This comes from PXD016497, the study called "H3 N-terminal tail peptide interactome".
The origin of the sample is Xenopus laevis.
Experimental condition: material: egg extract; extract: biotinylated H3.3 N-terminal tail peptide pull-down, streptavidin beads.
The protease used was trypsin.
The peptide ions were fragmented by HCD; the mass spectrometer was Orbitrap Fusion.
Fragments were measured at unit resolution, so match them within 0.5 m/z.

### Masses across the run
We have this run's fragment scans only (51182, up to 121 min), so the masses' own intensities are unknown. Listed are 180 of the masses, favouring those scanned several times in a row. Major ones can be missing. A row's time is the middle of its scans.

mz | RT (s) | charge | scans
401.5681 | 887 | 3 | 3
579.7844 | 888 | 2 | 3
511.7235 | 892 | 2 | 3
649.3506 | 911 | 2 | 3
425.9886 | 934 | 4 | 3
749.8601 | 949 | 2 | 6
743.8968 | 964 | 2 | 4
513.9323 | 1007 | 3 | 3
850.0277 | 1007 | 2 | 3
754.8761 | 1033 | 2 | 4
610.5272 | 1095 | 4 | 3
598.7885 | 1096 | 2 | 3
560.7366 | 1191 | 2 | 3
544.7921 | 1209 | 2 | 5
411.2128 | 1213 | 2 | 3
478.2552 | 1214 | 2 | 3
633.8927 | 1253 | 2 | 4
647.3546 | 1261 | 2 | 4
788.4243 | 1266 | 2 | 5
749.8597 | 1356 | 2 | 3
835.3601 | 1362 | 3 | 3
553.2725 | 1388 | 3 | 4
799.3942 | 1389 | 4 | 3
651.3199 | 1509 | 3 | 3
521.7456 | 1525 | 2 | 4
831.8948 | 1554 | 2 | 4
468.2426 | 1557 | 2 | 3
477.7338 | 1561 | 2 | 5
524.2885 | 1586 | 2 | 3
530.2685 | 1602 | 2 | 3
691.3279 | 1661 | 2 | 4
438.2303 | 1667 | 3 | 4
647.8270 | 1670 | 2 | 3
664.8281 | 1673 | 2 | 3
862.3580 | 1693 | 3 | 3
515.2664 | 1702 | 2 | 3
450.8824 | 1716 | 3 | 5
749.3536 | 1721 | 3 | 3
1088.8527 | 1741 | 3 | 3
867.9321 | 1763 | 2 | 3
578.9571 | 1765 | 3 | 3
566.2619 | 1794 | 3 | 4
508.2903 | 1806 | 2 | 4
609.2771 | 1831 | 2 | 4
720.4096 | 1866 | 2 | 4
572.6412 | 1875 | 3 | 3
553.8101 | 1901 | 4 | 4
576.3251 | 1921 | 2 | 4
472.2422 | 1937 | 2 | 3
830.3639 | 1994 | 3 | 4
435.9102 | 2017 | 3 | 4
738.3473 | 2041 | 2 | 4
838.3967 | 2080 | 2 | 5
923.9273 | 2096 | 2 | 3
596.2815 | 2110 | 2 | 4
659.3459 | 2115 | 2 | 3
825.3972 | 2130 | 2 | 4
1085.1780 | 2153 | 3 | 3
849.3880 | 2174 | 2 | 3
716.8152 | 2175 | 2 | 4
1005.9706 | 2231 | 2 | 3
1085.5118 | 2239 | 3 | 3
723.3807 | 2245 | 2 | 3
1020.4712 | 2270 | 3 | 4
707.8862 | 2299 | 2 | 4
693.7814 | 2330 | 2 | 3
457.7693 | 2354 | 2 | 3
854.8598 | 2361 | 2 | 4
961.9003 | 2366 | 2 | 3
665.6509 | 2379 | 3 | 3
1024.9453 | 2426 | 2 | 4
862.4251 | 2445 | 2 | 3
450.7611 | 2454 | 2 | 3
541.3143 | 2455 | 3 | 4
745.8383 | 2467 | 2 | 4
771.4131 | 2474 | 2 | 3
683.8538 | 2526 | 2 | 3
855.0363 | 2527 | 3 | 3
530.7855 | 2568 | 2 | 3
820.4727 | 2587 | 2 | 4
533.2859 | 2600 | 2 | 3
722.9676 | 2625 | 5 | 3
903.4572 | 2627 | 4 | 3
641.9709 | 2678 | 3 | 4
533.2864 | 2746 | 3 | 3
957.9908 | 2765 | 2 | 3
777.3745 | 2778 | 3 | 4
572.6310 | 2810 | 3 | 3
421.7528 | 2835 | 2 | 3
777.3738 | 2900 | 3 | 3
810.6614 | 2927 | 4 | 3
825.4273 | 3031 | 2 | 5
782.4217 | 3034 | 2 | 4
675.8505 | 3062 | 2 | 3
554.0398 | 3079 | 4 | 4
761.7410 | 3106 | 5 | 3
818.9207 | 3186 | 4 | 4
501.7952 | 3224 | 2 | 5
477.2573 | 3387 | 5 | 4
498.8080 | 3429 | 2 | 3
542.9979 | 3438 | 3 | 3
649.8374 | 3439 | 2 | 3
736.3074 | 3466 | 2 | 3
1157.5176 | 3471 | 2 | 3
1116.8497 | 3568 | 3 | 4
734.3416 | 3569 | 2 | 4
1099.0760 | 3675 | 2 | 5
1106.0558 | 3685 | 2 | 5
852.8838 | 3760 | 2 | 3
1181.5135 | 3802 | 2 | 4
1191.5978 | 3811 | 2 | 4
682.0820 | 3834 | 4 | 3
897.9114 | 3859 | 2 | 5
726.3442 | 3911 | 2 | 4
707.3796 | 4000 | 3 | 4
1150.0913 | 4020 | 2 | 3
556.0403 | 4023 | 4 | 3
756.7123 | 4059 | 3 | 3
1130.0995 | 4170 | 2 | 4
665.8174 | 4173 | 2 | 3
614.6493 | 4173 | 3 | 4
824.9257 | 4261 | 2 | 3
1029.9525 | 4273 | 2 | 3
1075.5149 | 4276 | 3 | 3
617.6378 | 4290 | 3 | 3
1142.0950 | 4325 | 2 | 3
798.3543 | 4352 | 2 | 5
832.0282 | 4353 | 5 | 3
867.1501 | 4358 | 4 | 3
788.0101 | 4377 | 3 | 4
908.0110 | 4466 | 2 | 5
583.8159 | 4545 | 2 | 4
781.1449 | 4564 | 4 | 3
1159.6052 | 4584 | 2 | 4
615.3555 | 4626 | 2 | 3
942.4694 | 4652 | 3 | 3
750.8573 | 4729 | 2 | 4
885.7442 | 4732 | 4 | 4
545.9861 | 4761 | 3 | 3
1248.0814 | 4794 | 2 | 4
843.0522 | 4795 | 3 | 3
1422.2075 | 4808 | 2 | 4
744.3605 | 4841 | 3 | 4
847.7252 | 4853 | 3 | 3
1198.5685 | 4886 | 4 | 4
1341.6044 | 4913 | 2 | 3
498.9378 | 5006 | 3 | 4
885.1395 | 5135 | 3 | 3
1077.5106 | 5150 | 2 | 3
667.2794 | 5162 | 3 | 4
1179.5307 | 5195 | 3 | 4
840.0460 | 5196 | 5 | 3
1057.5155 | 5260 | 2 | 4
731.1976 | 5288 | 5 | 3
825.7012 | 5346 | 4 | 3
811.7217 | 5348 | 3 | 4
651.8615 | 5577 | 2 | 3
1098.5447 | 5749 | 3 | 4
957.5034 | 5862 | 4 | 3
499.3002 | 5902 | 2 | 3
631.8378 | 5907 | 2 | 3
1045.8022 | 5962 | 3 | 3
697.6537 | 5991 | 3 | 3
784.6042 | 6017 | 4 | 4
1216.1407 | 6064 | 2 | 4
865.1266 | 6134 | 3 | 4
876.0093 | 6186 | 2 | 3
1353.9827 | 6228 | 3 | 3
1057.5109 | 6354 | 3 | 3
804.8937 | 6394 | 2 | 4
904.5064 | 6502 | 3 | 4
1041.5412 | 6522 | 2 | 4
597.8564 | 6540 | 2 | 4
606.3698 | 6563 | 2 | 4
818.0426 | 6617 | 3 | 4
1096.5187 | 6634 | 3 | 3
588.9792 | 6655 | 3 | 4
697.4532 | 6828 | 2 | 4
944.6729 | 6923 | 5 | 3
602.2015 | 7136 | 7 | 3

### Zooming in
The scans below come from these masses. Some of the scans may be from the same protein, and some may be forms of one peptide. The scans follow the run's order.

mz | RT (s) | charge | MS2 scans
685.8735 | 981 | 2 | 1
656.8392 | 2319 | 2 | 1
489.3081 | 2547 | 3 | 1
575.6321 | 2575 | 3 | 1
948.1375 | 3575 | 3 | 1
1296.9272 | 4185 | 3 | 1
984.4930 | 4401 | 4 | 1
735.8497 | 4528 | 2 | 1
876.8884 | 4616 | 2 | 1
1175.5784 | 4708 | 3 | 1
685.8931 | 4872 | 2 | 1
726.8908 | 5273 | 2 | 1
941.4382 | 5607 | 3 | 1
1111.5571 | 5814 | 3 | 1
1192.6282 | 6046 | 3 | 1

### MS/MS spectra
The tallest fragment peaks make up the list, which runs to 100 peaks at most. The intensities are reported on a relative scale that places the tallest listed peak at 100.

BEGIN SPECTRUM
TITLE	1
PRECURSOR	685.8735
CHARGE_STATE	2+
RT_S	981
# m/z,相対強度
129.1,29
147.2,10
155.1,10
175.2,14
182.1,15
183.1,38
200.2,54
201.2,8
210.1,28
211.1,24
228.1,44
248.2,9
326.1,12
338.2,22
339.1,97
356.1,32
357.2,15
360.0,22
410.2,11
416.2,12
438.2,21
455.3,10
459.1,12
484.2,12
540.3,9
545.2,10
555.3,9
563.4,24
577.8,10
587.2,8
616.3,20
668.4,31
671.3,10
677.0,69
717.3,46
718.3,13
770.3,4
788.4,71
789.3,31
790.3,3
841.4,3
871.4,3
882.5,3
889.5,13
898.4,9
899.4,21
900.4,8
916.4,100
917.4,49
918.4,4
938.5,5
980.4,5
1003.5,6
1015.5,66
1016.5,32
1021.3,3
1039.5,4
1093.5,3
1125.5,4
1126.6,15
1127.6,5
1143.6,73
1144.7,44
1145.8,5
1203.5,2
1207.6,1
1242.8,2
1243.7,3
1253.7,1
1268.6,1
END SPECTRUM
Interpreted peaks: y1 175.2 | a2 200.2 | b2-H2O 210.1 | b2 228.1 | b3-H2O 338.2 | b3-NH3 339.1 | b3 356.1 | y3 416.2 | b4-NH3 438.2 | b4 455.3 | y4 545.2 | a5 555.3 | y10-H2O(2+) 563.4 | y5 616.3 | parent-H2O(2+) 677.0 | y6 717.3 | y6 13C 718.3 | y7-H2O 770.3 | y7 788.4 | y7 13C 789.3 | y8-H2O 898.4 | y8-NH3 899.4 | y8-NH3 13C 900.4 | y8 916.4 | y8 13C 917.4 | b9-NH3 938.5 | y9 1015.5 | y9 13C 1016.5 | y10-H2O 1125.5 | y10-NH3 1126.6 | y10-NH3 13C 1127.6 | y10 1143.6 | y10 13C 1144.7
Call: QVQVQATAEQIR
Probability: 99%
Next best: none found
Protein: UBA domain-containing protein (XELAEV_18000138mg, A0A974BQT3)

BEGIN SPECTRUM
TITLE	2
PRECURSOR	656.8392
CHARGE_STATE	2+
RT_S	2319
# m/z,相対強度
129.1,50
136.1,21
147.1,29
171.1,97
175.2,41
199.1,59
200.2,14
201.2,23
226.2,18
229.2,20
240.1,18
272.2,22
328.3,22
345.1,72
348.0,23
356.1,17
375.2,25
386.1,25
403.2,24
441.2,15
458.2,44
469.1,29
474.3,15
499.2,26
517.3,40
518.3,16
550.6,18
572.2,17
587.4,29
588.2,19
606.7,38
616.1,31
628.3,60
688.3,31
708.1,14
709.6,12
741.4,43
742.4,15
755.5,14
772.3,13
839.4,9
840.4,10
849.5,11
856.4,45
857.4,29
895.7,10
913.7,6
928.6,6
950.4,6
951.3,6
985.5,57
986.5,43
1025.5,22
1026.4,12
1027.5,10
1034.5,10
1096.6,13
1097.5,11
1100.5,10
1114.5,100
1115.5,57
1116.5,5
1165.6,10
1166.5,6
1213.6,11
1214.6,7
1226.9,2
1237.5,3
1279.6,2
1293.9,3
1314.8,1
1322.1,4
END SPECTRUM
Interpreted peaks: a2 171.1 | y1 175.2 | b2 199.1 | y2 272.2 | y3 386.1 | y4 499.2 | b5 572.2 | y5 628.3 | y6 741.4 | y6 13C 742.4 | y7-NH3 839.4 | y7 856.4 | y7 13C 857.4 | y8 985.5 | y8 13C 986.5 | y9 1114.5 | y9 13C 1115.5 | y10 1213.6 | y10 13C 1214.6
Call: VVEEDIEINPR
Probability: 99%
Next best: none found
Protein: Srp40 C-terminal domain-containing protein (XELAEV_18034881mg, A0A974CEV0)

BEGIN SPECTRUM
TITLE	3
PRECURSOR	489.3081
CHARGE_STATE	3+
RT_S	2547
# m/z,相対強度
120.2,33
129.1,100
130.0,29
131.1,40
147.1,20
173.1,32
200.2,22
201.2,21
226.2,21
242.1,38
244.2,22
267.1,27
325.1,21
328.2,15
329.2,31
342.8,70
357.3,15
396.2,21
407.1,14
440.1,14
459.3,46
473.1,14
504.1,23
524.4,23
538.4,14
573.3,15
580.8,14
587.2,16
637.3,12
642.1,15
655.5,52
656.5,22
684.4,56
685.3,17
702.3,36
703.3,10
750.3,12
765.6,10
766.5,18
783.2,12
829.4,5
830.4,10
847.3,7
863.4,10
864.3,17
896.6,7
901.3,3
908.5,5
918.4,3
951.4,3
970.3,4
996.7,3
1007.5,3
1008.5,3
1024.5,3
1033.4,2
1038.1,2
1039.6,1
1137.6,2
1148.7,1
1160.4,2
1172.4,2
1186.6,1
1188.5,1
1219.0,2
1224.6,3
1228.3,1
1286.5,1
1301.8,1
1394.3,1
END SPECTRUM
Interpreted peaks: b2 242.1 | y6(2+) 328.2 | b3 329.2 | y4 459.3 | y6 655.5 | y6 13C 656.5 | y7-NH3 766.5 | y8 896.6 | b8 908.5 | b9 1007.5 | y9 1024.5 | y10 1137.6 | y11 1224.6
Call: LQSLQLQPVKAKL
Probability: 99%
Next best: none found
Protein: Sterol carrier protein 2-like (LOC108715604, A0A8J1KJD2)

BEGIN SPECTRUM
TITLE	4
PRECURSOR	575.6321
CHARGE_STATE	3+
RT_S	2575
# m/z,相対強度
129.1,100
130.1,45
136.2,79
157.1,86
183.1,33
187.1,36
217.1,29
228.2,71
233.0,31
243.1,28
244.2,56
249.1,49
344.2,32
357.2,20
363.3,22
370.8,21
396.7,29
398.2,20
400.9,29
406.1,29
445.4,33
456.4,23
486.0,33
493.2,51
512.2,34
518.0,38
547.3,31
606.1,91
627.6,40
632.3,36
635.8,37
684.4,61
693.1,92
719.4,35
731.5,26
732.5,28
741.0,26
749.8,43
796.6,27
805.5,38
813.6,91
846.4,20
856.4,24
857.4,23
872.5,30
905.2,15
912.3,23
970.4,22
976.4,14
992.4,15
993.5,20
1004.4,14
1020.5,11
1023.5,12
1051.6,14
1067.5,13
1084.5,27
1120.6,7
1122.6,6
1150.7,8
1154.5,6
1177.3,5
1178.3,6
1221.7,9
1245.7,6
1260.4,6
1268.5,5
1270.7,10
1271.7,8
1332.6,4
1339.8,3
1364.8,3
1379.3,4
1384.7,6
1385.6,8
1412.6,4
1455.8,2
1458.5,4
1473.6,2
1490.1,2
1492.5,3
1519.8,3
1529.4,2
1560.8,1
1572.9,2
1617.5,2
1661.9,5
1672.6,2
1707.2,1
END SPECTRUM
Interpreted peaks: a2 129.1 | b2 157.1 | b3 228.2 | y2-H2O 244.2 | y4 406.1 | y9(2+) 486.0 | y5 493.2 | y11(2+) 635.8 | y12(2+) 693.1 | y7 719.4 | b14(2+) 732.5 | y13(2+) 749.8 | y15(2+) 813.6 | y8 856.4 | y9 970.4 | y10-NH3 1067.5 | y10 1084.5 | y11 1270.7 | y11 13C 1271.7 | y12 1384.7
Call: VGALNWNNHILSSGSR
Probability: 99%
Next best: none found
Protein: Cell division cycle protein 20 homolog (cdc20.L, A0A974HNY2)

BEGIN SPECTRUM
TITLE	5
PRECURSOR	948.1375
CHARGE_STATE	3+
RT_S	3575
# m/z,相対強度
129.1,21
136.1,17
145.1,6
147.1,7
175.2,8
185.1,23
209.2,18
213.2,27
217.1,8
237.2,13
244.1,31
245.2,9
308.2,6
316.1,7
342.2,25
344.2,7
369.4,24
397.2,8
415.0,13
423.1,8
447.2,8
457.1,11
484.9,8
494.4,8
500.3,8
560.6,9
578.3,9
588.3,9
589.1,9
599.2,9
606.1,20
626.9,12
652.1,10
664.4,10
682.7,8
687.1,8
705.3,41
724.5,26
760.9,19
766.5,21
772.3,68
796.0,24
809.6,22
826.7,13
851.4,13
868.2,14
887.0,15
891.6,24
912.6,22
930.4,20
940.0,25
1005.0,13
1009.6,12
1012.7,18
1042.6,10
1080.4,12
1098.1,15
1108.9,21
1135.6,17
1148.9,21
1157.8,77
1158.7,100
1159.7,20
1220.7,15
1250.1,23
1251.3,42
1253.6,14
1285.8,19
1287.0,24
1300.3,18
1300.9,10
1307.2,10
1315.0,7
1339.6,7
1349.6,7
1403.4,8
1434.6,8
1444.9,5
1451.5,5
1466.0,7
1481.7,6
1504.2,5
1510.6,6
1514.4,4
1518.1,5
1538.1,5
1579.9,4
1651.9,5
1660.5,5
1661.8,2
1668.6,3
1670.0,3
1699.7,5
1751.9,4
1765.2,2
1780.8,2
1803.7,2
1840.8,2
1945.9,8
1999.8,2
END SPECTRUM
Interpreted peaks: y1 175.2 | a2 or y3(2+) 185.1 | b2 213.2 | b3 342.2 | y3 369.4 | y8(2+) or b4 457.1 | a5 500.3 | y21(3+) 772.3 | b15(2+) or y22(3+) 796.0 | y8 912.6 | y21-H2O(2+) 1148.9 | y21(2+) 1157.8 | b24(2+) 1285.8 | y14 1579.9
Call: IVEDAPPIDLQAEAQHTTGEVEEPPR isolated at M+1
Probability: 40%
Next best: none found
Protein: DNA-directed RNA polymerase subunit beta (polr2b.S, A0A8J0TUS0), if the peptide is right

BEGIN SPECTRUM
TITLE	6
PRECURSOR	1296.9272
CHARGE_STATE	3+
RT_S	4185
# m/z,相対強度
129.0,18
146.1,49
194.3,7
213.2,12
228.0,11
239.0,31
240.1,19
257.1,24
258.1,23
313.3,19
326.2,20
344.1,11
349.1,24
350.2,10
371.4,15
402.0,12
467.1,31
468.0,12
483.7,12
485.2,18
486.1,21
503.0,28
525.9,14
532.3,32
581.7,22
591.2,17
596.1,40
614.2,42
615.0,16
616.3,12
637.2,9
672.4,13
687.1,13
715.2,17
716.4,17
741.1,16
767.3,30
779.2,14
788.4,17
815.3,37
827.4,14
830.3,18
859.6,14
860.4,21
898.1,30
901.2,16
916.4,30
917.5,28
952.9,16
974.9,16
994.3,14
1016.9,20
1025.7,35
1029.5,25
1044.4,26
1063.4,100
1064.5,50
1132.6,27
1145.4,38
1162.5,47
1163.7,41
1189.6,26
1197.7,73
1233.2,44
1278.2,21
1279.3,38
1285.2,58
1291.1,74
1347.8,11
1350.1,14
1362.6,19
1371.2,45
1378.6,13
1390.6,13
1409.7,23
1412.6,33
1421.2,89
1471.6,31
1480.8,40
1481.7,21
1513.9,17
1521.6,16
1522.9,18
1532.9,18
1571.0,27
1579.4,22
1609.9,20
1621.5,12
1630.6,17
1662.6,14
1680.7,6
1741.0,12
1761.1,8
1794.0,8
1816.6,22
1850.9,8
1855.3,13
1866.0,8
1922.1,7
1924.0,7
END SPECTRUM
Interpreted peaks: b2-H2O 239.0 | b2 257.1 | b3-H2O 326.2 | b3 344.1 | y3 349.1 | b5-NH3 485.2 | y4 486.1 | y9(2+) 532.3 | y10(2+) 581.7 | y5 614.2 | b7-NH3 715.2 | y7 815.3 | b8-NH3 830.3 | y8 916.4 | y18(2+) 1025.7 | b10-H2O 1029.5 | y9 1063.4 | y9 13C 1064.5 | y10 1162.5 | y10 13C 1163.7 | y21(2+) 1197.7 | y22(2+) 1233.2 | parent-H2O(3+) 1291.1 | y24(2+) 1371.2 | y26(2+) 1471.6 | y27(2+) 1521.6 | y14 1532.9 | y28(2+) 1579.4 | y15-NH3 1662.6 | y16 1794.0 | y33(2+) 1816.6 | y17 1922.1
Call: QQSGTETDTVTFEASQQ[Deamidated]QQNFGEALVFTNSQHSSR
Probability: 25%
Next best: QQSGTETDTVTFEASQQQ[Deamidated]QNFGEALVFTNSQHSSR (25%); QQSGTETDTVTFEASQ[Deamidated]QQQNFGEALVFTNSQHSSR (20%); QQSGTETDTVTFEASQQQQN[Deamidated]FGEALVFTNSQHSSR (10%)
Same sequence; the site is what is uncertain.
Protein: UBA domain-containing protein (XELAEV_18000138mg, A0A974BQT3)

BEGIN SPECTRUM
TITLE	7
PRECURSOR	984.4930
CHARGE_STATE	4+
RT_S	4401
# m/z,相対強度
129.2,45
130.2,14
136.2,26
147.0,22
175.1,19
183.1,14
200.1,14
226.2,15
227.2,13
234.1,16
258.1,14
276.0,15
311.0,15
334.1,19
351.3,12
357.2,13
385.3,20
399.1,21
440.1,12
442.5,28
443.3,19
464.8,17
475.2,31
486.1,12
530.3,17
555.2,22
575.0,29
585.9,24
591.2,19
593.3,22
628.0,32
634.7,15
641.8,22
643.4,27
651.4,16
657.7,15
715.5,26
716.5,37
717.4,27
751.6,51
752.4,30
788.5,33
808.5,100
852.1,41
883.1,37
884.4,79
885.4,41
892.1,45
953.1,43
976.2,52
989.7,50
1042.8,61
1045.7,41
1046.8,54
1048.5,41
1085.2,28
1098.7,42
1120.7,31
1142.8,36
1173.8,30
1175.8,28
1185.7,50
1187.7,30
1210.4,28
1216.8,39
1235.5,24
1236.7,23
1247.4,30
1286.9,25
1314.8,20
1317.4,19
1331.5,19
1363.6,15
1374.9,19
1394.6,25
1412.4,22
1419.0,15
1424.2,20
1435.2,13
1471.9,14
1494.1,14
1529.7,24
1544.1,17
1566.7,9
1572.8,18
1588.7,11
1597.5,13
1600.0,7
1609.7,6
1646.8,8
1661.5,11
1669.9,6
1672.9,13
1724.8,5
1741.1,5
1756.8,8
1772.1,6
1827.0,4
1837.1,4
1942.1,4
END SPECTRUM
Interpreted peaks: b3(2+) 129.2 | y1 175.1 | b2-NH3 183.1 | b2 200.1 | b11(2+) 585.9 | y10(2+) 593.3 | y12(2+) 657.7 | b13(2+) 716.5 | b15(2+) 808.5 | b16(2+) 852.1 | y7 884.4 | y7 13C 885.4 | b18(2+) 989.7 | b10 or y19(2+) 1042.8 | y9 1098.7 | y10 1185.7 | y22(2+) 1216.8 | b27(2+) 1419.0 | y15-H2O 1609.7 | y16-H2O 1724.8 | y17-NH3 1827.0
Call: AKGPFTTDSHQNFALSFQLTDVNTGASLTPHQTFVR isolated at M+1
Probability: 75%
Next best: AKGPFTTDSHQNFALSFQLTDVNTGASLTPHQ[Deamidated]TFVR (5%)
A deamidated peptide is hard to tell from a heavier isotope of the unmodified one.
Protein: Dolichyl-diphosphooligosaccharide--protein glycosyltransferase subunit 2 (rpn2.S, A0A8J0TXB6), if the peptide is right

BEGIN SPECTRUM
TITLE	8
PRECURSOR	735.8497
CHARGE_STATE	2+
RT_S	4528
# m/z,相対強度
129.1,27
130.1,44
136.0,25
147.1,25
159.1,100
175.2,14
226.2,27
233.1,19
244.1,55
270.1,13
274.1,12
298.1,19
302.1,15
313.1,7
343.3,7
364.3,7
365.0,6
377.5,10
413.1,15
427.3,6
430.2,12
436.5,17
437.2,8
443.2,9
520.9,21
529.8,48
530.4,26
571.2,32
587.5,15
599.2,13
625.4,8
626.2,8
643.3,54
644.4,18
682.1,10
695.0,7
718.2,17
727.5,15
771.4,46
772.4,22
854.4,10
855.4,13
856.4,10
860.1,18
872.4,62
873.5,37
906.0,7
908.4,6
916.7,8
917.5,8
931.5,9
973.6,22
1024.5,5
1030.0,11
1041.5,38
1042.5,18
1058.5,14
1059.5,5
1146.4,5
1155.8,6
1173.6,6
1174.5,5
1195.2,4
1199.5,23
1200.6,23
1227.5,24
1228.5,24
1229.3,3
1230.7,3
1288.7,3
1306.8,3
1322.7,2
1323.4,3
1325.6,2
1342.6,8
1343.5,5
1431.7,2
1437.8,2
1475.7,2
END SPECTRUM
Interpreted peaks: y1-H2O 129.1 | y1-NH3 130.1 | y1 147.1 | immonium W 159.1 | y2-H2O 226.2 | y2 244.1 | a2 270.1 | b2 298.1 | b3 413.1 | y3 430.2 | y7(2+) 437.2 | y8(2+) 529.8 | a4 571.2 | y9(2+) 587.5 | b4 599.2 | y5 643.3 | y5 13C 644.4 | y6 771.4 | y6 13C 772.4 | y7-H2O 854.4 | y7-NH3 855.4 | y7 872.4 | y7 13C 873.5 | b8-NH3 1024.5 | b8 1041.5 | b8 13C 1042.5 | y8 1058.5 | y8 13C 1059.5 | y9 1173.6 | y9 13C 1174.5 | a9 1199.5 | b9 1227.5 | y10-NH3 1342.6 | y10-NH3 13C 1343.5
Call: [Gln->pyro-Glu]-QWDWTQGRWPK
Probability: 99%
Next best: none found
Protein: Large ribosomal subunit protein uL22 (rpl17.L, Q7ZY53)

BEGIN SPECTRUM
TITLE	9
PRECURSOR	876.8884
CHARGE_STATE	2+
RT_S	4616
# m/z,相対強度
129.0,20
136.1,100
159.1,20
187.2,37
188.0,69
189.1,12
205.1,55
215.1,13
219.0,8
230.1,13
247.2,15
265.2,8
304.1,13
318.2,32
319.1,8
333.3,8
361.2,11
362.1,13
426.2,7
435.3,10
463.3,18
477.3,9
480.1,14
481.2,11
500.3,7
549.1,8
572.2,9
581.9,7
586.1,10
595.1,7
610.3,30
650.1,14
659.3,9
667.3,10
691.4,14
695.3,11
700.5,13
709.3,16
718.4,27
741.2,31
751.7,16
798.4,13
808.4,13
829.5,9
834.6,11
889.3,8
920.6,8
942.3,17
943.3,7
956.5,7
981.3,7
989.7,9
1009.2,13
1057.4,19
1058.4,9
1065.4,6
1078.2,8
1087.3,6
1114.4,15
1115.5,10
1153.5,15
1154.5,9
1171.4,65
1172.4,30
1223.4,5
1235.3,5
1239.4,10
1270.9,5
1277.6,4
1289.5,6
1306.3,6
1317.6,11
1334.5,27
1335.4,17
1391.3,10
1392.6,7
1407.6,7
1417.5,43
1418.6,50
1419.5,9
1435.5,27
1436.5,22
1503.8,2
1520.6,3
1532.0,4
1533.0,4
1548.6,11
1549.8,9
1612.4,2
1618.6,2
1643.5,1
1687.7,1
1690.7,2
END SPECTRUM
Interpreted peaks: immonium Y 136.1 | immonium W 159.1 | y1-H2O 187.2 | y1-NH3 188.0 | y1 205.1 | y2 318.2 | a4 435.3 | b4 463.3 | b5 610.3 | b6 741.2 | b7 798.4 | b9 942.3 | b9 13C 943.3 | b10 1057.4 | b10 13C 1058.4 | b11 1114.4 | b11 13C 1115.5 | b12-H2O 1153.5 | b12-H2O 13C 1154.5 | b12 1171.4 | b12 13C 1172.4 | b13 1334.5 | b13 13C 1335.4 | a14 1407.6 | b14-H2O 1417.5 | b14-NH3 1418.6 | b14-NH3 13C 1419.5 | b14 1435.5 | b14 13C 1436.5 | a15 1520.6 | b15 1548.6
Call: KGNYFMGGSDGGYTIW
Probability: 99%
Next best: none found
Protein: DAZ-associated protein 2 (XELAEV_18013485mg, A0A974DRT0)

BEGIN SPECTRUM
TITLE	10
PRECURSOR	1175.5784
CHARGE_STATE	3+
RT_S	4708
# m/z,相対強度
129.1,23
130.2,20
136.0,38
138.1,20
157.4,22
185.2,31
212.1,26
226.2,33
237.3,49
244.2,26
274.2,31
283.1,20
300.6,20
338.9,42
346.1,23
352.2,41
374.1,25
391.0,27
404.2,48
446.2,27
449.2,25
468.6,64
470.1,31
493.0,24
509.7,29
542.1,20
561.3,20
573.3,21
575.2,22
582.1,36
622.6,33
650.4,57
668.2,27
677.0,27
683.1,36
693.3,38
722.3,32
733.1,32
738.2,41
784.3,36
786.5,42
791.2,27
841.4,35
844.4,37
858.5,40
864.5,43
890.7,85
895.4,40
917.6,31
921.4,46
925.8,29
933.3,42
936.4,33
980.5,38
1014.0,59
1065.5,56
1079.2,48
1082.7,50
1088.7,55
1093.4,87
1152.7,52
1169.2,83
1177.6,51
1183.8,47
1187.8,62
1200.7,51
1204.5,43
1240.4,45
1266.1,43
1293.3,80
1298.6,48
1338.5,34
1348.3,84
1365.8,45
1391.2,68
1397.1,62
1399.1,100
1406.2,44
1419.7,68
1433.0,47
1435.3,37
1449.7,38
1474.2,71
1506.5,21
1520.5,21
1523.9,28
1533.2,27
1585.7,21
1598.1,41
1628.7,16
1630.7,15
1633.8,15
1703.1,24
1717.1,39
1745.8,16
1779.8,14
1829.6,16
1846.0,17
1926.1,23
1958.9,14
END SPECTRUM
Interpreted peaks: nothing assigned
Call: no confident match

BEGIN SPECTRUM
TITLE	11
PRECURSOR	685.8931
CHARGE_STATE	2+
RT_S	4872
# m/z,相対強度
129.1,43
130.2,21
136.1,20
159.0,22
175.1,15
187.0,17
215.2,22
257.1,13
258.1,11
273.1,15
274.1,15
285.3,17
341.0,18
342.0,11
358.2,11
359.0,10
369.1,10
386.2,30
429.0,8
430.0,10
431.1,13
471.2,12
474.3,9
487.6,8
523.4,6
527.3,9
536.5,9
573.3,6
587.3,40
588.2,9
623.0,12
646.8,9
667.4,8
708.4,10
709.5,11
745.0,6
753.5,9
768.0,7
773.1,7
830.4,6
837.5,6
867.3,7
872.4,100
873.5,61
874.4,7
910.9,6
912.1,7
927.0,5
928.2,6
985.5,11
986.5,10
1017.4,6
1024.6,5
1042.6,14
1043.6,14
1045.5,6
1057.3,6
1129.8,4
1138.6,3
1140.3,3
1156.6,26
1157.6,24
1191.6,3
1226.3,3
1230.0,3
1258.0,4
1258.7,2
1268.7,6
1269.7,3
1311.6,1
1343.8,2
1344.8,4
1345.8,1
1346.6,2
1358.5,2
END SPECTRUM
Interpreted peaks: immonium W 159.0 | y1 175.1 | a2 187.0 | b2 215.2 | y2-NH3 257.1 | y2 274.1 | a4 358.2 | b4-NH3 369.1 | b4 386.2 | a5 471.2 | y4 474.3 | y5 587.3 | y5 13C 588.2 | b6-H2O 667.4 | y7 872.4 | y7 13C 873.5 | y8 985.5 | y9-H2O 1024.6 | y9 1042.6 | y10-H2O 1138.6 | y10 1156.6
Call: LTNGIWVLAEVR
Probability: 99%
Next best: none found
Protein: AP complex subunit beta (ap1b1.L, A0A1L8I0E8)

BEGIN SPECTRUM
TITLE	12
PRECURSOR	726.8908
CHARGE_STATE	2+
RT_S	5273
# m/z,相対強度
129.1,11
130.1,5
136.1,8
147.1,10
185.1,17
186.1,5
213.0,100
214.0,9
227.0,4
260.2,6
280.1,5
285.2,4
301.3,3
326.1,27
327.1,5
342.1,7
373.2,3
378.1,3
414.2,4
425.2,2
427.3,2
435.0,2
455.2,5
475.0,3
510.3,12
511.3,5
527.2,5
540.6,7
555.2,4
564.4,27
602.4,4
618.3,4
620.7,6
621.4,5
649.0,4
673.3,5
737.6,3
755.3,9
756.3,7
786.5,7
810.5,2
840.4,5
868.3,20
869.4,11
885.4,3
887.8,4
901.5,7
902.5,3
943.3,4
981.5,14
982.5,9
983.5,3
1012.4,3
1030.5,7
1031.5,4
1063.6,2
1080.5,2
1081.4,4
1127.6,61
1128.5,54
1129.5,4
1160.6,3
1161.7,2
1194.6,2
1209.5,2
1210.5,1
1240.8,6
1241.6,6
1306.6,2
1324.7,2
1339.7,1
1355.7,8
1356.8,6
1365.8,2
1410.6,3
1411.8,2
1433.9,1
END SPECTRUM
Interpreted peaks: y1-H2O 129.1 | y1 147.1 | a2 185.1 | b2 213.0 | y2-NH3 227.0 | b3 326.1 | y3 373.2 | b5 510.3 | b5 13C 511.3 | y10(2+) 564.4 | y8 943.3 | y9-H2O 1012.4 | y9 1030.5 | y9 13C 1031.5 | b10 1080.5 | y10 1127.6 | y10 13C 1128.5 | b11 1209.5 | b11 13C 1210.5 | b12 1306.6
Call: LVIPSRDPSDEPK
Probability: 98%
Next best: none found
Protein: Tensin isoform X1 (tns1.L, A0A8J1LVK7)

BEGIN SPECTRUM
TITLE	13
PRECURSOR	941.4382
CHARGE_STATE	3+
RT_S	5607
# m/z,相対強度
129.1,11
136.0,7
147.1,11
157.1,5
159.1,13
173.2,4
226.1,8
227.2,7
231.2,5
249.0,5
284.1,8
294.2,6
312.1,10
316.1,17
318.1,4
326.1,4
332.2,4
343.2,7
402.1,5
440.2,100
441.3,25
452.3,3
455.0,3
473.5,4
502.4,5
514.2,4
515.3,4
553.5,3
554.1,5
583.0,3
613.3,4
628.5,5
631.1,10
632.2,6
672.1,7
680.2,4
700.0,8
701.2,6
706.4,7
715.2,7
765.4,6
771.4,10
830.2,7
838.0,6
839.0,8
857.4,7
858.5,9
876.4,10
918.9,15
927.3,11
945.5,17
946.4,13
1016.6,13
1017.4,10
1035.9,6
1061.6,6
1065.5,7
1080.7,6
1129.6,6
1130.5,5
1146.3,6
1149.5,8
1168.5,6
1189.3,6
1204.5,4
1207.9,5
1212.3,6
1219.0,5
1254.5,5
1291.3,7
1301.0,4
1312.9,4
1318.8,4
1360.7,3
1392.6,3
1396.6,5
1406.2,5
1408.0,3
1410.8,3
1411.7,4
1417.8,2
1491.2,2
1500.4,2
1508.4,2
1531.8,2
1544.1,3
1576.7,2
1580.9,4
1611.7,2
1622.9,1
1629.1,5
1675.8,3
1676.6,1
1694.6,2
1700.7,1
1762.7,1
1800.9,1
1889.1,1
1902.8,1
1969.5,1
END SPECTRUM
Interpreted peaks: y1-H2O 129.1 | y1 147.1 | immonium W 159.1 | b3 316.1 | y3-NH3 326.1 | y3 343.2 | y4 440.2 | y4 13C 441.3 | y5 553.5 | b5-H2O 613.3 | b5 631.1 | y13(2+) 680.2 | y14-H2O(2+) 700.0 | y7 771.4 | y8 858.5 | y9 945.5 | y9 13C 946.4 | y10 1016.6 | y11 1129.6 | y11 13C 1130.5 | b12 1291.3 | y15 1531.8
Call: TDVWETGQSDGDDGTEIASSAFLPPVK
Probability: 98%
Next best: none found
Protein: UBA domain-containing protein (XELAEV_18000138mg, A0A974BQT3)

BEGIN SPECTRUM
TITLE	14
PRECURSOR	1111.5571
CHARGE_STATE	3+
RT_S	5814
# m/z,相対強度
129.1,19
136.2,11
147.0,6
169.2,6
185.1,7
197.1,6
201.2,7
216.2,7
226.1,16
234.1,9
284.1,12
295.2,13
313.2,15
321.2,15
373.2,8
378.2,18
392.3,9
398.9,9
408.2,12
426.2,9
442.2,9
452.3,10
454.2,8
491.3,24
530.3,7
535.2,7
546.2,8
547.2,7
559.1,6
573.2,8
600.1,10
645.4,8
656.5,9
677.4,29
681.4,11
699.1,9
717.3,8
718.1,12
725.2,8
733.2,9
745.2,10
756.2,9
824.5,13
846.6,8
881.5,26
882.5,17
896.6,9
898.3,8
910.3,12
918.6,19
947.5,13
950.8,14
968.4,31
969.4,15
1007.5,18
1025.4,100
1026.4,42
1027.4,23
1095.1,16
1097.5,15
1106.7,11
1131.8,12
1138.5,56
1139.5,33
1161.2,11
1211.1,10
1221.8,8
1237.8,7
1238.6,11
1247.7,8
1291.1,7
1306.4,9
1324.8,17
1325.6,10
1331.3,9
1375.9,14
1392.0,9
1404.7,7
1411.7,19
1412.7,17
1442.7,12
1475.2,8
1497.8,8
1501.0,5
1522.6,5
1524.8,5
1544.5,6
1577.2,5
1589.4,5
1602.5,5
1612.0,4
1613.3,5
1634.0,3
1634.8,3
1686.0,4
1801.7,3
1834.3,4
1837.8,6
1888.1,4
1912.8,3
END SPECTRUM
Interpreted peaks: y1-H2O 129.1 | immonium Y 136.2 | b2-H2O 197.1 | y2-H2O 216.2 | y2 234.1 | b3-H2O 284.1 | y3 321.2 | y4 378.2 | y5 491.3 | b6 573.2 | b7-H2O 656.5 | y7 677.4 | y8 824.5 | y9 881.5 | y9 13C 882.5 | y10 968.4 | y10 13C 969.4 | y11-H2O 1007.5 | y11 1025.4 | y11 13C 1026.4 | y12 1138.5 | y12 13C 1139.5 | y13 1237.8 | y14 1324.8 | y15 1411.7 | y15 13C 1412.7 | b31-H2O(2+) 1497.8 | y16 1524.8 | y17 1612.0
Call: ITSVATTSNAVNSYSPQSLSSVLGSGFGELGSSK
Probability: 99%
Next best: none found
Protein: UBA domain-containing protein (XELAEV_18000138mg, A0A974BQT3)

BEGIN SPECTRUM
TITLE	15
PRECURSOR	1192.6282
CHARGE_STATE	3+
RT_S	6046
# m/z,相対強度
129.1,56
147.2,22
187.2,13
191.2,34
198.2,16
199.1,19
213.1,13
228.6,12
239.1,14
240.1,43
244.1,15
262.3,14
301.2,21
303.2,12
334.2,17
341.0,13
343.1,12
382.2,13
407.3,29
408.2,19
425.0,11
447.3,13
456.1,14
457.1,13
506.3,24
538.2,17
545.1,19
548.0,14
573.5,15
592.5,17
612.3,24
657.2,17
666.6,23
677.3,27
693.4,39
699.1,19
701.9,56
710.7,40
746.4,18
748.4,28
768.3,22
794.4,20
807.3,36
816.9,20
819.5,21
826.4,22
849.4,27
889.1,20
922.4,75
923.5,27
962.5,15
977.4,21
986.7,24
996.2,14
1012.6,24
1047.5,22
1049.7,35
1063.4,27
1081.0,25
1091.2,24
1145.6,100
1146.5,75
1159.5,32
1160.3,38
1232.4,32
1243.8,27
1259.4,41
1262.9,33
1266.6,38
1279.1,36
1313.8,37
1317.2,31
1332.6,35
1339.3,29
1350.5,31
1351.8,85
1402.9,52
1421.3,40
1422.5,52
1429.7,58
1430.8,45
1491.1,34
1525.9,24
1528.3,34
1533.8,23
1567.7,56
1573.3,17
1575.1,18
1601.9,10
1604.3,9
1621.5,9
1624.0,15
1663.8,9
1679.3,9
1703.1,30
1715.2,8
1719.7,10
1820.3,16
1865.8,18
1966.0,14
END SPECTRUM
Interpreted peaks: y1-H2O 129.1 | y1 147.2 | a2 191.2 | y3 407.3 | y4 506.3 | b5 548.0 | y11(2+) 573.5 | y6 or b6-H2O 677.3 | b14(2+) 710.7 | y7 748.4 | y8 849.4 | b8 922.4 | b8 13C 923.5 | y9 977.4 | y11 1145.6 | y11 13C 1146.5 | b23(2+) 1159.5 | y25(2+) 1243.8 | y12 1259.4 | y26(2+) 1279.1 | b13-NH3 1332.6 | y14 1429.7 | y14 13C 1430.8 | y15-NH3 1525.9 | b15 1533.8 | y33(2+) 1679.3
Call: FAAEEFKVPAATSAIITNDGIGLNPAQTAGNVFLK
Probability: 99%
Next best: none found
Protein: Ubiquitin-fold modifier 1 (ufm1, Q5RJW4)

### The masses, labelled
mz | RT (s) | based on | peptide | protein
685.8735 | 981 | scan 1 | QVQVQATAEQIR | UBA domain-containing protein (A0A974BQT3)
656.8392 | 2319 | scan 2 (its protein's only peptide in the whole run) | VVEEDIEINPR | Srp40 C-terminal domain-containing protein (A0A974CEV0) (rests on one peptide)
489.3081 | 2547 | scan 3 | LQSLQLQPVKAKL | Sterol carrier protein 2-like (A0A8J1KJD2)
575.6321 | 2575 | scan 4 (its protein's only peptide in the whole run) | VGALNWNNHILSSGSR | cdc20.L (rests on one peptide)
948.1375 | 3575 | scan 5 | IVEDAPPIDLQAEAQHTTGEVEEPPR isolated at M+1 (only a guess) | polr2b.S, if the peptide is right
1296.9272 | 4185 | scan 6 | QQSGTETDTVTFEASQQ[Deamidated]QQNFGEALVFTNSQHSSR (site uncertain) | UBA domain-containing protein (A0A974BQT3)
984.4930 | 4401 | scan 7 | AKGPFTTDSHQNFALSFQLTDVNTGASLTPHQTFVR isolated at M+1 (uncertain) | rpn2.S, if the peptide is right
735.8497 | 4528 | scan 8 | [Gln->pyro-Glu]-QWDWTQGRWPK | rpl17.L
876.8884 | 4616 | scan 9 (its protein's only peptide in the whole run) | KGNYFMGGSDGGYTIW | DAZ-associated protein 2 (A0A974DRT0) (rests on one peptide)
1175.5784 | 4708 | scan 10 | unassigned | -
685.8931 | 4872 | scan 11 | LTNGIWVLAEVR | ap1b1.L
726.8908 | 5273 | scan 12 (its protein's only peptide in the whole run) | LVIPSRDPSDEPK | tns1.L (rests on one peptide)
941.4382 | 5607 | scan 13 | TDVWETGQSDGDDGTEIASSAFLPPVK | UBA domain-containing protein (A0A974BQT3)
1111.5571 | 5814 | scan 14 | ITSVATTSNAVNSYSPQSLSSVLGSGFGELGSSK | UBA domain-containing protein (A0A974BQT3)
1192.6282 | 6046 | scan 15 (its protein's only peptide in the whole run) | FAAEEFKVPAATSAIITNDGIGLNPAQTAGNVFLK | ufm1 (rests on one peptide)

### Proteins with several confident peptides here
- Scans 1, 6, 13 and 14: 4 peptides of UBA domain-containing protein (XELAEV_18000138mg, A0A974BQT3). These scans cover residues 93-104, 276-302 and 353-421 of its 1184 residues.